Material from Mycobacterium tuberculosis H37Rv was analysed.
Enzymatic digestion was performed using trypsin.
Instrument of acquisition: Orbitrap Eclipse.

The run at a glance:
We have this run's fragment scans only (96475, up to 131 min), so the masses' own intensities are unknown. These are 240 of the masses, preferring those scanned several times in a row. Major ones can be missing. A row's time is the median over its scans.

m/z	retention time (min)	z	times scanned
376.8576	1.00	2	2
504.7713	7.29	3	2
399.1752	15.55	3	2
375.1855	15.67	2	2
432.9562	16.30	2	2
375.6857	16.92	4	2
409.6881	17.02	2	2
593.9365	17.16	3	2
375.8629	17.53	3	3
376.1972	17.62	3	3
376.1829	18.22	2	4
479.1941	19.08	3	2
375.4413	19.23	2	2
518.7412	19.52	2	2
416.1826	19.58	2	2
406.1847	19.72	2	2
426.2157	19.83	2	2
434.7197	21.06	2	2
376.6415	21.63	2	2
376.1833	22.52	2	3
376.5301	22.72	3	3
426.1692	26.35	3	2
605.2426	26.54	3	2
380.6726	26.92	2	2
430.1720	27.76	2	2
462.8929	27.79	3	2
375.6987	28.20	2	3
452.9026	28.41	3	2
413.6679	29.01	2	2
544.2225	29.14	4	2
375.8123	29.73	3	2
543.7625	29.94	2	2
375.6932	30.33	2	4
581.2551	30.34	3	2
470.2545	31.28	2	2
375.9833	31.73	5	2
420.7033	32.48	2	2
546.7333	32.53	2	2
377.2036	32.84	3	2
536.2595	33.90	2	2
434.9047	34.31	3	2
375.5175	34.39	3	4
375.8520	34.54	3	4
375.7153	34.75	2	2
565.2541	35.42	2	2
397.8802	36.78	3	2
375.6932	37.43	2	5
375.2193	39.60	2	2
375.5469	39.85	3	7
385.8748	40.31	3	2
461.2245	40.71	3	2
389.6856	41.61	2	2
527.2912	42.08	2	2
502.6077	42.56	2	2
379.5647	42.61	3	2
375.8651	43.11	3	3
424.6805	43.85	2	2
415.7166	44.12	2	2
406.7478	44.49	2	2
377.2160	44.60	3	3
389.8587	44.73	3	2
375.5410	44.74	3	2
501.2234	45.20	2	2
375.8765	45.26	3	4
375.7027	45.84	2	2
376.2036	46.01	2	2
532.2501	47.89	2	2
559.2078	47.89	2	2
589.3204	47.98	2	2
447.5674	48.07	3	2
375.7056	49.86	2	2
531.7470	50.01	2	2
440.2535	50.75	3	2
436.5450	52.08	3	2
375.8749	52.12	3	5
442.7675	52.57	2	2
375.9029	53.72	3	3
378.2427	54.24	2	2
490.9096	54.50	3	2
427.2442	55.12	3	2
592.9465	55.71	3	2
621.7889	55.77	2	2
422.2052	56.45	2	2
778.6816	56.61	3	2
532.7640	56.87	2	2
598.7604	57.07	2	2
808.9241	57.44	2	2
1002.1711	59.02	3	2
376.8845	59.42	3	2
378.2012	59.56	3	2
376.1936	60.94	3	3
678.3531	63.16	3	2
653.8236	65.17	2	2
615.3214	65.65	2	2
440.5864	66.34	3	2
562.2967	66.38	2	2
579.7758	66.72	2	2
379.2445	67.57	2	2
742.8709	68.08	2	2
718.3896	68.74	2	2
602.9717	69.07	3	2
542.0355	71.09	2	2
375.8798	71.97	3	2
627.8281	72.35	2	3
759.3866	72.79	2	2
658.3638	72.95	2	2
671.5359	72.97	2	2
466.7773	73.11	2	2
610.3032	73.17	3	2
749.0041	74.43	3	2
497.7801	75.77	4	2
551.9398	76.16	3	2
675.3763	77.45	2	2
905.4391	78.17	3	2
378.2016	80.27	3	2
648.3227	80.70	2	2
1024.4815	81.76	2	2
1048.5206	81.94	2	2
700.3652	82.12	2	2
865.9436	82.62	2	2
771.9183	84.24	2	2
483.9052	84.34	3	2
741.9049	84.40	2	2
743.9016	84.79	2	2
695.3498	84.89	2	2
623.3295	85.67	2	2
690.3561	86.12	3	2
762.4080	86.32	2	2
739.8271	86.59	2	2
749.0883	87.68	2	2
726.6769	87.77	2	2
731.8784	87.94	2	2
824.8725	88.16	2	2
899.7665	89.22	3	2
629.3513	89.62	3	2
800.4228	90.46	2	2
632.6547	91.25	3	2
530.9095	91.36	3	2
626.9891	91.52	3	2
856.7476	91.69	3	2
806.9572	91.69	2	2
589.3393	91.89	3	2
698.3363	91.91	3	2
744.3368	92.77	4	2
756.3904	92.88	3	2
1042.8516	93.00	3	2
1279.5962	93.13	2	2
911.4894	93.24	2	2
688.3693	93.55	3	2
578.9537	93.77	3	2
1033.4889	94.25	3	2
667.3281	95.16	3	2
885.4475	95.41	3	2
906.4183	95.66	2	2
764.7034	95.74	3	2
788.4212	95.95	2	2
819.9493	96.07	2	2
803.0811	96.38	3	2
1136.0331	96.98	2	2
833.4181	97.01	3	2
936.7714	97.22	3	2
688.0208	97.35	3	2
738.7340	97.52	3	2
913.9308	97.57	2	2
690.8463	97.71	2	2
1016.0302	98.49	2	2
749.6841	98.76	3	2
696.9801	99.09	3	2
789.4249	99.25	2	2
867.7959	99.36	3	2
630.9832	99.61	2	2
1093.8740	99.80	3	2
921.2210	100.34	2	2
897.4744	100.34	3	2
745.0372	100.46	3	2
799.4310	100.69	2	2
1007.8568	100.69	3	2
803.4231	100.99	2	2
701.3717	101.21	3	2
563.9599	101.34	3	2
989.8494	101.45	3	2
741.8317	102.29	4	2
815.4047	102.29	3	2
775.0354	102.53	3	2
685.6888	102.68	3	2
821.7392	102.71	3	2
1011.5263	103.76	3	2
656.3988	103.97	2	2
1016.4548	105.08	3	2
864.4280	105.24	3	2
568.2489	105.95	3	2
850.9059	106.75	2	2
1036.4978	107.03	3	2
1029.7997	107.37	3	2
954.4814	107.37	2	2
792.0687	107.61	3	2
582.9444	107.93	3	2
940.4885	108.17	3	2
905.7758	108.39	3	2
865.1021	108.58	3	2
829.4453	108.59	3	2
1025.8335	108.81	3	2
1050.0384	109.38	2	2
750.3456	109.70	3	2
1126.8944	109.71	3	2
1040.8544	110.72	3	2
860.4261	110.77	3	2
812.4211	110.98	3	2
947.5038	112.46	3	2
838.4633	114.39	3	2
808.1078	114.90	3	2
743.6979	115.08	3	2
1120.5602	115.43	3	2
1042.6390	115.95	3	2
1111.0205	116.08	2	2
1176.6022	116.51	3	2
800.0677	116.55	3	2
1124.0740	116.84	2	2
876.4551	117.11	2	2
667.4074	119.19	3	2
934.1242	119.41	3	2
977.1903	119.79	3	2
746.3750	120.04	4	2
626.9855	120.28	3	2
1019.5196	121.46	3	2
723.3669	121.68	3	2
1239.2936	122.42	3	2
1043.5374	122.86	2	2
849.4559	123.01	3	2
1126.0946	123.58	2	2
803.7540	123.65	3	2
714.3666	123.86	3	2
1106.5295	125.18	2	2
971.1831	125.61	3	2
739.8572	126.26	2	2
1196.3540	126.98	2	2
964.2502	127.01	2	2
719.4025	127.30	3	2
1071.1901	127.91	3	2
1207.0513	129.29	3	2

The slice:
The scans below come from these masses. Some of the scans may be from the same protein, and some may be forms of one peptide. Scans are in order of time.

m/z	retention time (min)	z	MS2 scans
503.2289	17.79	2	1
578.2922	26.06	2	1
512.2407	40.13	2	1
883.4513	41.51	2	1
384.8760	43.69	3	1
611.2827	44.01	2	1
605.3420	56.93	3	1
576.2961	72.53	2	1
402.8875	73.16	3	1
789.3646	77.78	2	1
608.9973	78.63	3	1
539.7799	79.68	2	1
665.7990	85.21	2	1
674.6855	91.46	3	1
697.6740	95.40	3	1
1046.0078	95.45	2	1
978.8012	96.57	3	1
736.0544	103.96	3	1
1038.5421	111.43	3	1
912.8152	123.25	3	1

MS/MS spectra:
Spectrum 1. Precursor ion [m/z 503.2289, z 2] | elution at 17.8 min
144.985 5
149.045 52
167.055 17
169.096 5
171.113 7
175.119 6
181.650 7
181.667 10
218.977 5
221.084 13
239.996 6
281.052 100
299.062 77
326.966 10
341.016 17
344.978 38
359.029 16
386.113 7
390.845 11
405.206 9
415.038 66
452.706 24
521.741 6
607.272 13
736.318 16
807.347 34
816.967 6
Ions assigned:
175.119: y1 +R
405.206: y3 +TE
607.272: y5 +SD
736.318: y6 +E
807.347: y7 +A
452.706: y8^2 +P
171.113: a2
Peptide call: TPAESDTER
How sure: 99%
Other contenders: n/a
From: Elongation factor G-like protein (Rv0120c, P9WNM9) (or a close relative)

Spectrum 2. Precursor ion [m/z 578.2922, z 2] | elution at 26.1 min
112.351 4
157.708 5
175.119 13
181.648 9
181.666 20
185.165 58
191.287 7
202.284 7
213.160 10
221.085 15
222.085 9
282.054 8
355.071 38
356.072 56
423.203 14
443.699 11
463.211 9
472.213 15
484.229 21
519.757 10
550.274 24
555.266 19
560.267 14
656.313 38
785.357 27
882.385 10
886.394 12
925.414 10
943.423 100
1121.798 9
Ions assigned:
175.119: y1 +R
484.229: y4 +GHD
555.266: y5 +A
656.313: y6 +T
785.357: y7 +E
886.394: y8 +T
443.699: y8^2
943.423: y9 +G
472.213: y9^2
213.160: b2 +VL
925.414: y9-H2O
463.211: y9-H2O^2
519.757: y10-H2O^2
185.165: a2
Peptide call: VLGTETAGHDR
How sure: 99%
Other contenders: n/a
From: Elongation factor G-like protein (Rv0120c, P9WNM9) (or a close relative)

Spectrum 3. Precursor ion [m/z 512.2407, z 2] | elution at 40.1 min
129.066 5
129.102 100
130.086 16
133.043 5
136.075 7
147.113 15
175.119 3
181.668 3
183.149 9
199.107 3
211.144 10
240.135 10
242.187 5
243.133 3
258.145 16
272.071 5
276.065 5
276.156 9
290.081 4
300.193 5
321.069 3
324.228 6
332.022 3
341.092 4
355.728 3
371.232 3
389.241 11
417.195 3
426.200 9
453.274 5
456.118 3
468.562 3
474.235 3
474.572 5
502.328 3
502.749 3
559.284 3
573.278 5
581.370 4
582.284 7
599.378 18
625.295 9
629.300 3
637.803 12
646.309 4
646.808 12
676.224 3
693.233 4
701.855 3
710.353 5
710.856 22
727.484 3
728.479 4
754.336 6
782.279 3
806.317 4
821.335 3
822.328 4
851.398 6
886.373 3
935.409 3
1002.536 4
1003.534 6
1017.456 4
Ions assigned:
175.119: y1 +R
625.295: y5
754.336: y6 +E
851.398: y7 +P
426.200: y7^2
417.195: y7-H2O^2
935.409: y8-NH3
Peptide call: ATPESFTDR
How sure: 90%
Other contenders: n/a
From: DUF4185 domain-containing protein (Rv3707c, I6Y4C4)
Further peaks fit a co-eluting peptide: LKEC(+57.02)C(+57.02)DKPLLEK (3+, m/z 511.60): y1 147.113, b2 242.187, y2 276.156, b3 371.232, y3 389.241, y4 502.328, y5 599.378, b6 806.317, y8 1002.536

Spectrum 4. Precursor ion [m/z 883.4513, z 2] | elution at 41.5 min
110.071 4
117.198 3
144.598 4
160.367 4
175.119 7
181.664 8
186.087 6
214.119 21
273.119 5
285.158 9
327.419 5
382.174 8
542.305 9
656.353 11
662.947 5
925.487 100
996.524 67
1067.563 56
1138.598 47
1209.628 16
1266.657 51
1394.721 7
Ions assigned:
175.119: y1 +R
542.305: y6
656.353: y7 +N
925.487: y10 +PTA
996.524: y11 +A
1067.563: y12 +A
1138.598: y13 +A
1209.628: y14 +A
1266.657: y15 +G
1394.721: y16 +Q
214.119: b2 +VN
285.158: b3 +A
186.087: NA internal
273.119: NAS internal
Peptide call: VNASQGAAAAPTANGPGGVR
How sure: 99%
Other contenders: n/a
From: Elongation factor G-like protein (Rv0120c, P9WNM9) (or a close relative)

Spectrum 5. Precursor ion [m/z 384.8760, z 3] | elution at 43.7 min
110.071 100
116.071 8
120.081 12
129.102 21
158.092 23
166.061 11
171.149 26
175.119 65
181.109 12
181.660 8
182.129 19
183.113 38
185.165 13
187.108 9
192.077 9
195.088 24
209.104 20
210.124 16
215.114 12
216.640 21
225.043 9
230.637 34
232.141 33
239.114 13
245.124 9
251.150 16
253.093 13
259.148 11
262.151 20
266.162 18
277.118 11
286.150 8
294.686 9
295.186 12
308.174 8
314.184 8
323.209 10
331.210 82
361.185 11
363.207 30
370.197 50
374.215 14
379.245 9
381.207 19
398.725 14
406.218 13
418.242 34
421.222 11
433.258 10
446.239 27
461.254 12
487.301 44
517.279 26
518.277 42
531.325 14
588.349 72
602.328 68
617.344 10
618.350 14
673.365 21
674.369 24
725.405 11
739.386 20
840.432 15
Ions assigned:
175.119: y1 +R
262.151: y2 +S
418.242: y4 +GV
531.325: y5 +L
588.349: y6 +G
725.405: y7 +H
363.207: y7^2
398.725: y8^2 +A
446.239: b9^2
158.092: y1-NH3
245.124: y2-NH3
308.174: HGL internal
110.071: imm. H
Peptide call: NEIAHGLGVSR
How sure: 99%
Other contenders: n/a
From: Uncharacterized HTH-type transcriptional regulator Rv0043c (Rv0043c, P9WMG9)

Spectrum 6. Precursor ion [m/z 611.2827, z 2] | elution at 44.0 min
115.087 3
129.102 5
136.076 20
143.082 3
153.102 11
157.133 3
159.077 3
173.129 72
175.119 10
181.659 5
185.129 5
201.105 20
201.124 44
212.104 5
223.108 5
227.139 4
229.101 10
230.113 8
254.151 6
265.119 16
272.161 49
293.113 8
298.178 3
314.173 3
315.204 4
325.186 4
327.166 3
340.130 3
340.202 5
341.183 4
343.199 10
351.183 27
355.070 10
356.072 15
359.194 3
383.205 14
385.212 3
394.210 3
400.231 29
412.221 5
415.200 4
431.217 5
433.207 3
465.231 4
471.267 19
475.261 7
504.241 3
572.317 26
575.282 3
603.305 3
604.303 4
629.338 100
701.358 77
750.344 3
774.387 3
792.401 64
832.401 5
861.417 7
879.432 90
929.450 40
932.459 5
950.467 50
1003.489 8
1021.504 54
Ions assigned:
175.119: y1 +R
475.261: y5
604.303: y6 +E
701.358: y7 +P
351.183: y7^2
832.401: y8 +M
929.450: y9 +P
465.231: y9^2
293.113: b2 +YE
265.119: a2
212.104: SAA-H2O internal
230.113: SAA internal
136.076: imm. Y
Peptide call: YEPMPESAAAR
How sure: 99%
Other contenders: n/a
From: Elongation factor G-like protein (Rv0120c, P9WNM9) (or a close relative)
Further peaks fit a co-eluting peptide: SLAASYGTAPAGR (2+, m/z 611.32): b2 201.124, b3 272.161, b4 343.199, y4 400.231, y5 471.267, y6 572.317, y7 629.338, y8 792.401, y9 879.432, y10 950.467, y11 1021.504

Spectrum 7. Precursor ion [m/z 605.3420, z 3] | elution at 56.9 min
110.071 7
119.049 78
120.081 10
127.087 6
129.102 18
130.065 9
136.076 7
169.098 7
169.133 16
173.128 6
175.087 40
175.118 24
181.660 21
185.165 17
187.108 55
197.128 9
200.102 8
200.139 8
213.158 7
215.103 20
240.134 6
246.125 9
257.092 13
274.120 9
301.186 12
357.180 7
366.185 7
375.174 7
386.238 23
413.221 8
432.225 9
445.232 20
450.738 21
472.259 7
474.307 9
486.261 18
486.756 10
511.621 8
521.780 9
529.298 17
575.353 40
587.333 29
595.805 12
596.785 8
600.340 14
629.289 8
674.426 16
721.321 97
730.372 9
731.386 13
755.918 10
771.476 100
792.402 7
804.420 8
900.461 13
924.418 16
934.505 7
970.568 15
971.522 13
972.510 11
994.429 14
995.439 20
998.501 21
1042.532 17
Ions assigned:
175.118: y1 +R
474.307: y4 +TVV
575.353: y5 +T
674.426: y6 +V
771.476: y7 +P
386.238: y7^2
970.568: y10 +GAA
445.232: b4
730.372: b7 +PTS
900.461: b9 +LG
450.738: b9^2
971.522: b10 +A
486.261: b10^2
1042.532: b11 +A
521.780: b11^2
413.221: b8-H2O^2
200.102: GAA internal
240.134: AAP internal
110.071: imm. H
Peptide call: VAHHPTSLGAAPVTTVVR via the M+1 peak
How sure: 99%
Other contenders: n/a
From: DUF4185 domain-containing protein (Rv3707c, I6Y4C4)

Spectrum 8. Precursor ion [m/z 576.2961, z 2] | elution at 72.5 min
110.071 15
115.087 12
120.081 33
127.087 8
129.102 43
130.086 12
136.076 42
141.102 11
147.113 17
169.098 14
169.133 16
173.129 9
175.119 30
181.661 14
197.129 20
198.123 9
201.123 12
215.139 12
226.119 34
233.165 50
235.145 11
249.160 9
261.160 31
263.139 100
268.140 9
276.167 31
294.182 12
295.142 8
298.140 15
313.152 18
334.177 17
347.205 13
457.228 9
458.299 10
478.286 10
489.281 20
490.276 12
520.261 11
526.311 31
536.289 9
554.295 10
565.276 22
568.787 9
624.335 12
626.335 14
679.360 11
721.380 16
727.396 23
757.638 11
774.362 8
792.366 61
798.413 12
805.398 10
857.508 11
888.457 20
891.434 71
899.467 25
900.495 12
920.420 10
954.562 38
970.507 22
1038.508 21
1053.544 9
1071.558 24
Ions assigned:
175.119: y1 +R
276.167: y2 +T
792.366: y6
891.434: y7 +V
1038.508: y8 +F
261.160: b2 +IF
774.362: y6-H2O
233.165: a2
334.177: FVS internal
120.081: imm. F
Peptide call: IFVSQWDTR
How sure: 99%
Other contenders: n/a
From: DUF4185 domain-containing protein (Rv3707c, I6Y4C4)

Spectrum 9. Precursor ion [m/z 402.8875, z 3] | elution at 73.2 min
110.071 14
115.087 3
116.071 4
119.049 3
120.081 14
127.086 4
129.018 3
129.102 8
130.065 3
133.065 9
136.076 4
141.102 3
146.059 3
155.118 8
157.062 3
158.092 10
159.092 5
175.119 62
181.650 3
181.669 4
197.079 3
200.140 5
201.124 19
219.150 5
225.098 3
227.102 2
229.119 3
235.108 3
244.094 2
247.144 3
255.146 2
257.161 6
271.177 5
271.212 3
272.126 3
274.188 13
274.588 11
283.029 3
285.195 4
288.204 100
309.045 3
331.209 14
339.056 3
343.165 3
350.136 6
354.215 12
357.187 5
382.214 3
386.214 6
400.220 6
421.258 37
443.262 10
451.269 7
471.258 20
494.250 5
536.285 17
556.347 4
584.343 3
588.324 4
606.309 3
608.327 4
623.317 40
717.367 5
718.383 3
Ions assigned:
175.119: y1 +R
274.188: y2 +V
421.258: y3 +F
536.285: y4 +D
623.317: y5 +S
285.195: b3 +KVG
400.220: b4 +D
471.258: b5 +A
584.343: b6 +L
158.092: y1-NH3
257.161: y2-NH3
382.214: b4-H2O
443.262: a5
556.347: a6
201.124: LS internal
219.150: FV-CO internal
244.094: GDA internal
247.144: FV internal
272.126: VGD internal
343.165: VGDA internal
350.136: SDF internal
120.081: imm. F
Peptide call: KVGDALSDFVR
How sure: 99%
Other contenders: n/a
From: Possible GDP-mannose 4,6-dehydratase Gca (GDP-D-mannose dehydratase) (gca, O53634)

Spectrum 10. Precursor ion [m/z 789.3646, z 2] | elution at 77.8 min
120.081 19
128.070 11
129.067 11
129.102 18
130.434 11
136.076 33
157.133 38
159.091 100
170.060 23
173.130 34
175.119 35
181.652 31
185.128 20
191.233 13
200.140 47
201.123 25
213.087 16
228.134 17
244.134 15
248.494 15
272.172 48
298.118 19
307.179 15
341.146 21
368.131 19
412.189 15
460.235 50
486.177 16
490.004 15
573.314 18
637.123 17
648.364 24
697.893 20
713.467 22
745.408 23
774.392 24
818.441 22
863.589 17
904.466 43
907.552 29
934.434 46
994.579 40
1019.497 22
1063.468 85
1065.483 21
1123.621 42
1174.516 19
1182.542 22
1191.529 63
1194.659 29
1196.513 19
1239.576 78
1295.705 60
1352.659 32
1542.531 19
Ions assigned:
175.119: y1 +R
272.172: y2 +P
460.235: y4 +GM
774.392: y7 +SQV
934.434: y8 +C(+57.02)
1063.468: y9 +E
1191.529: y10 +Q
201.123: b2 +SL
173.130: a2
159.091: imm. W
Peptide call: SLWQEC(+57.02)SQVGMPR
How sure: 99%
Other contenders: n/a
From: Elongation factor G-like protein (Rv0120c, P9WNM9) (or a close relative)
Further peaks fit a co-eluting peptide: ALVTAESGHALLLGAR (2+, m/z 789.95): b2 185.128, y7 713.467, y9 907.552, y10 994.579, y11 1123.621, y12 1194.659, y13 1295.705

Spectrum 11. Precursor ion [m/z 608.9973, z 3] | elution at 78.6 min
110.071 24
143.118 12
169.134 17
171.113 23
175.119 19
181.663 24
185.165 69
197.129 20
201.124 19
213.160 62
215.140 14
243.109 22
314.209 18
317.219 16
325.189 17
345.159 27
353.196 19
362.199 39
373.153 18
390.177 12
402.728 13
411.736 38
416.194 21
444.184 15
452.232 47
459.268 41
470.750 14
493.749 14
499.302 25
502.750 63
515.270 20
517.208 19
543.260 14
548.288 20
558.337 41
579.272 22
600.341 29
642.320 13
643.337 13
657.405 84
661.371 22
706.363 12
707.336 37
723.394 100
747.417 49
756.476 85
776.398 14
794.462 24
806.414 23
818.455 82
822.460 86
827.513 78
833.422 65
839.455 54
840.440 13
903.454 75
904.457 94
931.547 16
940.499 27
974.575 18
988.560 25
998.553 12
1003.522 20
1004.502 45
Ions assigned:
317.219: y3 +IGK
548.288: y5 +C(+57.02)A
661.371: y6 +I
776.398: y7 +D
833.422: y8 +G
904.457: y9 +A
1003.522: y10 +V
723.394: b7
362.199: b7^2
822.460: b8 +V
411.736: b8^2
493.749: y10-NH3^2
706.363: b7-NH3
353.196: b7-H2O^2
402.728: b8-H2O^2
794.462: a8
345.159: IC(+57.02)A internal
Peptide call: QQRPAAAVVAGDIC(+57.02)AIGK
How sure: 90%
Other contenders: n/a
From: Elongation factor G-like protein (Rv0120c, P9WNM9) (or a close relative)
Further peaks fit a co-eluting peptide: AGNFAVVVGINR (2+, m/z 608.84): y1 175.119, b3 243.109, b4 390.177, y4 459.268, y5 558.337, y6 657.405, y7 756.476, y8 827.513, y9 974.575

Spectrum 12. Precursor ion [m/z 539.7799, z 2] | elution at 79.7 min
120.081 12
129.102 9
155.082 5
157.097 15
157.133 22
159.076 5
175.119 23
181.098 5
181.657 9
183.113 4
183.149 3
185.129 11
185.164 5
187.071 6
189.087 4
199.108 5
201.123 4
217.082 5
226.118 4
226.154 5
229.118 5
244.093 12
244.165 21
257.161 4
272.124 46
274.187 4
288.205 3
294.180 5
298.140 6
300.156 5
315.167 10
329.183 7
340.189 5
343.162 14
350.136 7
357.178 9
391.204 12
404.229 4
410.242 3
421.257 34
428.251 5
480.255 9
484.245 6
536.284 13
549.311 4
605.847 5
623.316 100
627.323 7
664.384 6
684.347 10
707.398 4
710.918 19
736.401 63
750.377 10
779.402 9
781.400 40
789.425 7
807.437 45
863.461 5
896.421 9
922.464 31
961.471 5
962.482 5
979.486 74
Against scan 9, the neutral mass is about 128.10 Da lighter. The peaks in common include that scan's y1, y2, y3, y4 and y5. Shifted by that mass: that scan's b3 to 157.097 (b2 here), b4 to 272.124 (b3 here), b5 to 343.162 (b4 here).
Ions assigned:
175.119: y1 +R
274.187: y2 +V
421.257: y3 +F
536.284: y4 +D
623.316: y5 +S
736.401: y6 +L
807.437: y7 +A
922.464: y8 +D
979.486: y9 +G
157.097: b2 +VG
272.124: b3 +D
343.162: b4 +A
257.161: y2-NH3
789.425: y7-H2O
961.471: y9-H2O
129.102: a2
315.167: a4
157.133: AL-CO internal
159.076: DA-CO internal
183.113: LS-H2O internal
185.129: AL internal
187.071: DA internal
201.123: LS internal
244.093: GDA internal
300.156: DAL internal
350.136: SDF internal
357.178: GDAL internal
120.081: imm. F
962.482: y9-H2O iso1
Peptide call: VGDALSDFVR
How sure: 99%
Other contenders: n/a
From: Possible GDP-mannose 4,6-dehydratase Gca (GDP-D-mannose dehydratase) (gca, O53634)

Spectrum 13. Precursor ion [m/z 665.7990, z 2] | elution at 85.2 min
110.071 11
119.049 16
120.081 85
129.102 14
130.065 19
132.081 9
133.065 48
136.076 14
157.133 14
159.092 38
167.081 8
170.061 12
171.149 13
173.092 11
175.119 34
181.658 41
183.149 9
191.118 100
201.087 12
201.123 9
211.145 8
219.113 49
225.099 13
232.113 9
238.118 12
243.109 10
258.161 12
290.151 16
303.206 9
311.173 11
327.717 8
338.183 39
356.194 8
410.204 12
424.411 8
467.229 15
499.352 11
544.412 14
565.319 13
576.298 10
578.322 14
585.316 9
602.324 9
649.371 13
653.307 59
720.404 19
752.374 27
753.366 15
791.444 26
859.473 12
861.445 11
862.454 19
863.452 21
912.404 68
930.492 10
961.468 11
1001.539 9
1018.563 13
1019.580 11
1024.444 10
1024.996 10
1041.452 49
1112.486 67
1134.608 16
Ions assigned:
175.119: y1 +R
338.183: y2 +Y
467.229: y3 +E
653.307: y4 +W
752.374: y5 +V
912.404: y6 +C(+57.02)
1041.452: y7 +E
1112.486: y8 +A
219.113: b2 +AF
290.151: b3 +A
191.118: a2
173.092: AE-CO internal
201.087: AE internal
120.081: imm. F
136.076: imm. Y
159.092: imm. W
Peptide call: AFAEC(+57.02)VWEYR
How sure: 99%
Other contenders: n/a
From: Uncharacterized HTH-type transcriptional regulator Rv0043c (Rv0043c, P9WMG9)
Further peaks fit a co-eluting peptide: ALQNLAAAGFAGVK (2+, m/z 665.88): y3 303.206, y7 649.371, y8 720.404, y9 791.444, y11 1018.563

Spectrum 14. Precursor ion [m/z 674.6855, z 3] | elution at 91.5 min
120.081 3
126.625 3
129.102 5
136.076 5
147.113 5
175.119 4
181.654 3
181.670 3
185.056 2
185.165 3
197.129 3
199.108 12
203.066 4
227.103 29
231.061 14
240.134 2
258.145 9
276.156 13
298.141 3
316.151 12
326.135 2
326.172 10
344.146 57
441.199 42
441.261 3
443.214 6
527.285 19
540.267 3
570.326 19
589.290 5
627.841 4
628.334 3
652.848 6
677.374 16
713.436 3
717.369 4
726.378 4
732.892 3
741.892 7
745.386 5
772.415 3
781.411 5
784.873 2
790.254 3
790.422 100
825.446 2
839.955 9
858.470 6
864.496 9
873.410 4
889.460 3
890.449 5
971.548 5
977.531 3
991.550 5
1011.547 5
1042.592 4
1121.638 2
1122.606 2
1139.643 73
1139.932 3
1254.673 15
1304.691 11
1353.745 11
Ions assigned:
147.113: y1 +K
276.156: y2 +E
589.290: y5 +PTD
745.386: y6 +R
858.470: y7 +L
971.548: y8 +L
1042.592: y9 +A
1139.643: y10 +P
570.326: y10^2
1254.673: y11 +D
627.841: y11^2
1353.745: y12 +V
677.374: y12^2
741.892: y13^2 +E
790.422: y14^2 +P
839.955: y15^2 +V
231.061: b2 +DD
344.146: b3 +I
443.214: b4 +V
540.267: b5 +P
129.102: y1-H2O
258.145: y2-H2O
1121.638: y10-H2O
732.892: y13-H2O^2
781.411: y14-H2O^2
326.135: b3-H2O
203.066: a2
316.151: a3
197.129: VP internal
199.108: PT internal
227.103: PE internal
326.172: VPE internal
441.199: PEVD internal
Peptide call: DDIVPEVDPALLRPTDEK
How sure: 99%
Other contenders: n/a
From: Possible GDP-mannose 4,6-dehydratase Gca (GDP-D-mannose dehydratase) (gca, O53634)

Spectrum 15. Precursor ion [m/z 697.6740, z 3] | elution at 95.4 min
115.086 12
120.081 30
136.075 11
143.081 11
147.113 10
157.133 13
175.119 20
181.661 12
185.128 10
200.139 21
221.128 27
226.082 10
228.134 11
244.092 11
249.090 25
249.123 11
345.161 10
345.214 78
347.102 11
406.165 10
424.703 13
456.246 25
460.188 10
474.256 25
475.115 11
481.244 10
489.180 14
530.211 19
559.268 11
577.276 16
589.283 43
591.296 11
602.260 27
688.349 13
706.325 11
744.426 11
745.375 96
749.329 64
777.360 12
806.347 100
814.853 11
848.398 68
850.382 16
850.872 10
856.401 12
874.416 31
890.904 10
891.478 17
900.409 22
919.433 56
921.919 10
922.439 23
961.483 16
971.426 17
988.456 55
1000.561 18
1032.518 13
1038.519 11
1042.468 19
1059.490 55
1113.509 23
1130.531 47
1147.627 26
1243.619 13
Ions assigned:
147.113: y1 +K
345.214: y3 +PT
474.256: y4 +E
589.283: y5 +D
688.349: y6 +V
745.375: y7 +G
874.416: y8 +E
988.456: y9 +N
1059.490: y10 +A
1130.531: y11 +A
1243.619: y12 +I
143.081: b2 +AA
489.180: b5 +DC(+57.02)A
602.260: b6 +L
749.329: b7 +F
848.398: b8 +V
961.483: b9 +I
1032.518: b10 +A
456.246: y4-H2O
856.401: y8-H2O
971.426: y9-NH3
1042.468: y10-NH3
1113.509: y11-NH3
115.086: a2
157.133: AL-CO internal
185.128: AL internal
226.082: NE-H2O internal
244.092: NE internal
345.161: C(+57.02)AL internal
347.102: ADC(+57.02) internal
460.188: DC(+57.02)AL internal
120.081: imm. F
Peptide call: AADC(+57.02)ALFVIAANEGVDEPTK
How sure: 99%
Other contenders: n/a
From: Elongation factor G-like protein (Rv0120c, P9WNM9) (or a close relative)

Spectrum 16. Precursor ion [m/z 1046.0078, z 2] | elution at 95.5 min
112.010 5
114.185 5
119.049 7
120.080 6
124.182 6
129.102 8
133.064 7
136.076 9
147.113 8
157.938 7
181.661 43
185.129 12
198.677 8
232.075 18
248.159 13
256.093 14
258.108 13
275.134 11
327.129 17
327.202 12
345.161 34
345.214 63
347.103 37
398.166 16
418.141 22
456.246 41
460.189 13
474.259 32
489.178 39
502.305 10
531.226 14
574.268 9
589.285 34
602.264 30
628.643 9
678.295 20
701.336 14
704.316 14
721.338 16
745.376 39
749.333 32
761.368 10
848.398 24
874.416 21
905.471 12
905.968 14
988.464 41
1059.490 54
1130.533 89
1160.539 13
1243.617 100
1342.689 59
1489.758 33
The same neutral mass as scan 15, in a different charge state and at about the same time. Recurring here: that scan's y4, y5, y7, y8, y9, y10, y11 and y12.
Ions assigned:
147.113: y1 +K
248.159: y2 +T
345.214: y3 +P
474.259: y4 +E
589.285: y5 +D
745.376: y7 +GV
874.416: y8 +E
988.464: y9 +N
1059.490: y10 +A
1130.533: y11 +A
1243.617: y12 +I
1342.689: y13 +V
1489.758: y14 +F
258.108: b3 +AAD
418.141: b4 +C(+57.02)
489.178: b5 +A
602.264: b6 +L
749.333: b7 +F
848.398: b8 +V
129.102: y1-H2O
327.202: y3-H2O
456.246: y4-H2O
574.268: a6
721.338: a7
185.129: AL internal
232.075: C(+57.02)A internal
345.161: C(+57.02)AL internal
347.103: ADC(+57.02) internal
460.189: DC(+57.02)AL internal
120.080: imm. F
Peptide call: AADC(+57.02)ALFVIAANEGVDEPTK
How sure: 99%
Other contenders: n/a
From: Elongation factor G-like protein (Rv0120c, P9WNM9) (or a close relative)

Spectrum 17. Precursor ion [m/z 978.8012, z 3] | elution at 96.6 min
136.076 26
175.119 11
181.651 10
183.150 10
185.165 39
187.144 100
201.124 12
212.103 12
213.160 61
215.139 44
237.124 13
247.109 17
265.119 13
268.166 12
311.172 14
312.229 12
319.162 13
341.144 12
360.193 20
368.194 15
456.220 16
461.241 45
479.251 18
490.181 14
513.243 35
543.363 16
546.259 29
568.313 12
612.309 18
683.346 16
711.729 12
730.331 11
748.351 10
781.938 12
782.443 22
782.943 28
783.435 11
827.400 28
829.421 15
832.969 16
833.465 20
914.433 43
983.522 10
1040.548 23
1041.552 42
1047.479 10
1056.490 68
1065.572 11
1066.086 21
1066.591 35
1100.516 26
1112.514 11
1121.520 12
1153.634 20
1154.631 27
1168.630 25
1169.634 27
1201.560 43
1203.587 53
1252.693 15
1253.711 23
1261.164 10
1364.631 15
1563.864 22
Ions assigned:
319.162: y3 +DGK
456.220: y4 +H
513.243: y5 +G
612.309: y6 +V
683.346: y7 +A
827.400: y9 +GS
914.433: y10 +S
1100.516: y11 +W
1201.560: y12 +T
1364.631: y13 +Y
1056.490: y20^2
215.139: b2 +TI
479.251: b4 +YT
1047.479: y20-H2O^2
360.193: b3-H2O
461.241: b4-H2O
187.144: a2
237.124: YT-CO internal
247.109: YT-H2O internal
265.119: YT internal
268.166: PLG internal
546.259: PLGYD internal
136.076: imm. Y
Peptide call: TIYTITEPLGYDTTYTWSGSAVGHDGK via the M+1 peak
How sure: 99%
Other contenders: n/a
From: L,D-transpeptidase 5 (lprQ, P9WKV3)

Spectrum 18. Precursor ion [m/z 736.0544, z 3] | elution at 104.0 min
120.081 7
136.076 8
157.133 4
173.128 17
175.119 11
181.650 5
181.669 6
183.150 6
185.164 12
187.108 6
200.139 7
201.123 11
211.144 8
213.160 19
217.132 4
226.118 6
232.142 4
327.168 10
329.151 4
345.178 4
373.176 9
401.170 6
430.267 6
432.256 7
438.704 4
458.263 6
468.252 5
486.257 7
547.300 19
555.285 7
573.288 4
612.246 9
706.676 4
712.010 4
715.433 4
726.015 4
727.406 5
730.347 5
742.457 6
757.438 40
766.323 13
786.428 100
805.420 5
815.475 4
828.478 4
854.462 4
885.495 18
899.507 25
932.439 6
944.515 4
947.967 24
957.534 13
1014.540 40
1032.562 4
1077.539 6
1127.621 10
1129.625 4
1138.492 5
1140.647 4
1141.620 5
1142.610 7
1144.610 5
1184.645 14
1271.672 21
Ions assigned:
175.119: y1 +R
547.300: y5
757.438: y7 +PI
828.478: y8 +A
885.495: y9 +G
1032.562: y10 +F
1129.625: y11 +P
947.967: y19^2
213.160: b2 +VL
1077.539: b11
185.164: a2
226.118: GAP internal
612.246: PPEGAC(+57.02) internal
120.081: imm. F
Peptide call: VLVPPEGAC(+57.02)PGPFGAPIPGFAR
How sure: 90%
Other contenders: n/a
From: Uncharacterized HTH-type transcriptional regulator Rv0043c (Rv0043c, P9WMG9)

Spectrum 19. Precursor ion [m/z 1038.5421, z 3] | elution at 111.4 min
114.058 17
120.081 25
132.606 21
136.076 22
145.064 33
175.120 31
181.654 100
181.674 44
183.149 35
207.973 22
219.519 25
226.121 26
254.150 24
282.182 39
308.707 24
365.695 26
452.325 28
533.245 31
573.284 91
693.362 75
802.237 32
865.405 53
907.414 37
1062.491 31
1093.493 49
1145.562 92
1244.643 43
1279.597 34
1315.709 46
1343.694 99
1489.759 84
Ions assigned:
175.120: y1 +R
865.405: y7
1093.493: y9 +EV
1279.597: y11 +SV
1489.759: y13 +PI
1145.562: b11
573.284: b11^2
1244.643: b12 +V
1343.694: b13 +V
1315.709: a13
282.182: PIA internal
120.081: imm. F
Peptide call: LTFRPADSAADVVPIAPISVEVGDGWFQR
How sure: 90%
Other contenders: n/a
From: L,D-transpeptidase 5 (lprQ, P9WKV3)

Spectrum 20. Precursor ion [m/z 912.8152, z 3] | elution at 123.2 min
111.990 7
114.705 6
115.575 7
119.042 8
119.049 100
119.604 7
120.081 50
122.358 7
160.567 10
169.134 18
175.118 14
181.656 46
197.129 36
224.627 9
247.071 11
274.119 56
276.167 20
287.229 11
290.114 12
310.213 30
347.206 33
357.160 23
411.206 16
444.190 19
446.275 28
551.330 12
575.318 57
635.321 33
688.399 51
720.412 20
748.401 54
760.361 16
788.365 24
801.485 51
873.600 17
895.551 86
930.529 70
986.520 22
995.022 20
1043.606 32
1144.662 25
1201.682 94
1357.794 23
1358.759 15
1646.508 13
Ions assigned:
175.118: y1 +R
276.167: y2 +T
347.206: y3 +A
446.275: y4 +V
575.318: y5 +E
688.399: y6 +L
801.485: y7 +L
930.529: y8 +E
1043.606: y9 +L
1144.662: y10 +T
1201.682: y11 +G
995.022: y19^2
635.321: b6
748.401: b7 +I
986.520: y19-NH3^2
274.119: b3-H2O
720.412: a7
169.134: PV-CO internal
197.129: PV internal
310.213: PVI internal
357.160: PVC(+57.02) internal
444.190: PVC(+57.02)S internal
120.081: imm. F
Peptide call: GSFFPVIPVC(+57.02)SSTGVGTLELLEVATR
How sure: 99%
Other contenders: n/a
From: Elongation factor G-like protein (Rv0120c, P9WNM9) (or a close relative)

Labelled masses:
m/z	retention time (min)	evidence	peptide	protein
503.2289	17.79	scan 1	TPAESDTER	Rv0120c (or a close relative)
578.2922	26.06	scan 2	VLGTETAGHDR	Rv0120c (or a close relative)
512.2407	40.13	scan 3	ATPESFTDR	DUF4185 domain-containing protein (I6Y4C4)
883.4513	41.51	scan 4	VNASQGAAAAPTANGPGGVR	Rv0120c (or a close relative)
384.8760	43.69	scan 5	NEIAHGLGVSR	Rv0043c
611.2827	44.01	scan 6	YEPMPESAAAR	Rv0120c (or a close relative)
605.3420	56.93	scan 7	VAHHPTSLGAAPVTTVVR via the M+1 peak	DUF4185 domain-containing protein (I6Y4C4)
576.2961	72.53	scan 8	IFVSQWDTR	DUF4185 domain-containing protein (I6Y4C4)
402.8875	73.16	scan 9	KVGDALSDFVR	gca
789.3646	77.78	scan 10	SLWQEC(+57.02)SQVGMPR	Rv0120c (or a close relative)
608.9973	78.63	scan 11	QQRPAAAVVAGDIC(+57.02)AIGK	Rv0120c (or a close relative)
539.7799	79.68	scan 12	VGDALSDFVR	gca
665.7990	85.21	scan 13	AFAEC(+57.02)VWEYR	Rv0043c
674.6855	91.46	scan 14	DDIVPEVDPALLRPTDEK	gca
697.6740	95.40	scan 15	AADC(+57.02)ALFVIAANEGVDEPTK	Rv0120c (or a close relative)
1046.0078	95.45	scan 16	AADC(+57.02)ALFVIAANEGVDEPTK	Rv0120c (or a close relative)
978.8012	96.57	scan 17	TIYTITEPLGYDTTYTWSGSAVGHDGK via the M+1 peak	lprQ
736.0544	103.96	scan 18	VLVPPEGAC(+57.02)PGPFGAPIPGFAR	Rv0043c
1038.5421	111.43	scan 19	LTFRPADSAADVVPIAPISVEVGDGWFQR	lprQ
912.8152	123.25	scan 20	GSFFPVIPVC(+57.02)SSTGVGTLELLEVATR	Rv0120c (or a close relative)

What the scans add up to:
- Scans 1, 2, 4, 6, 10, 11, 15, 16 and 20: 8 peptides of Elongation factor G-like protein (Rv0120c, P9WNM9). These scans cover residues 5-24, 111-143, 203-211, 258-283, 384-401, 652-662 and 698-708 of its 714 residues. Each could also come from a close relative.
- Scans 3, 7 and 8: 3 peptides of DUF4185 domain-containing protein (Rv3707c, I6Y4C4). These scans cover residues 188-196, 250-267 and 305-313 of its 336 residues.
- Scans 5, 13 and 18: 3 peptides of Uncharacterized HTH-type transcriptional regulator Rv0043c (Rv0043c, P9WMG9). These scans cover residues 35-45, 124-133 and 214-235 of its 244 residues.
- Scans 9, 12 and 14: 3 peptides of Possible GDP-mannose 4,6-dehydratase Gca (GDP-D-mannose dehydratase) (gca, O53634). These scans cover residues 177-187 and 259-276 of its 318 residues.
- Scans 17 and 19: 2 peptides of L,D-transpeptidase 5 (lprQ, P9WKV3). These scans cover residues 67-95 and 115-141 of its 451 residues.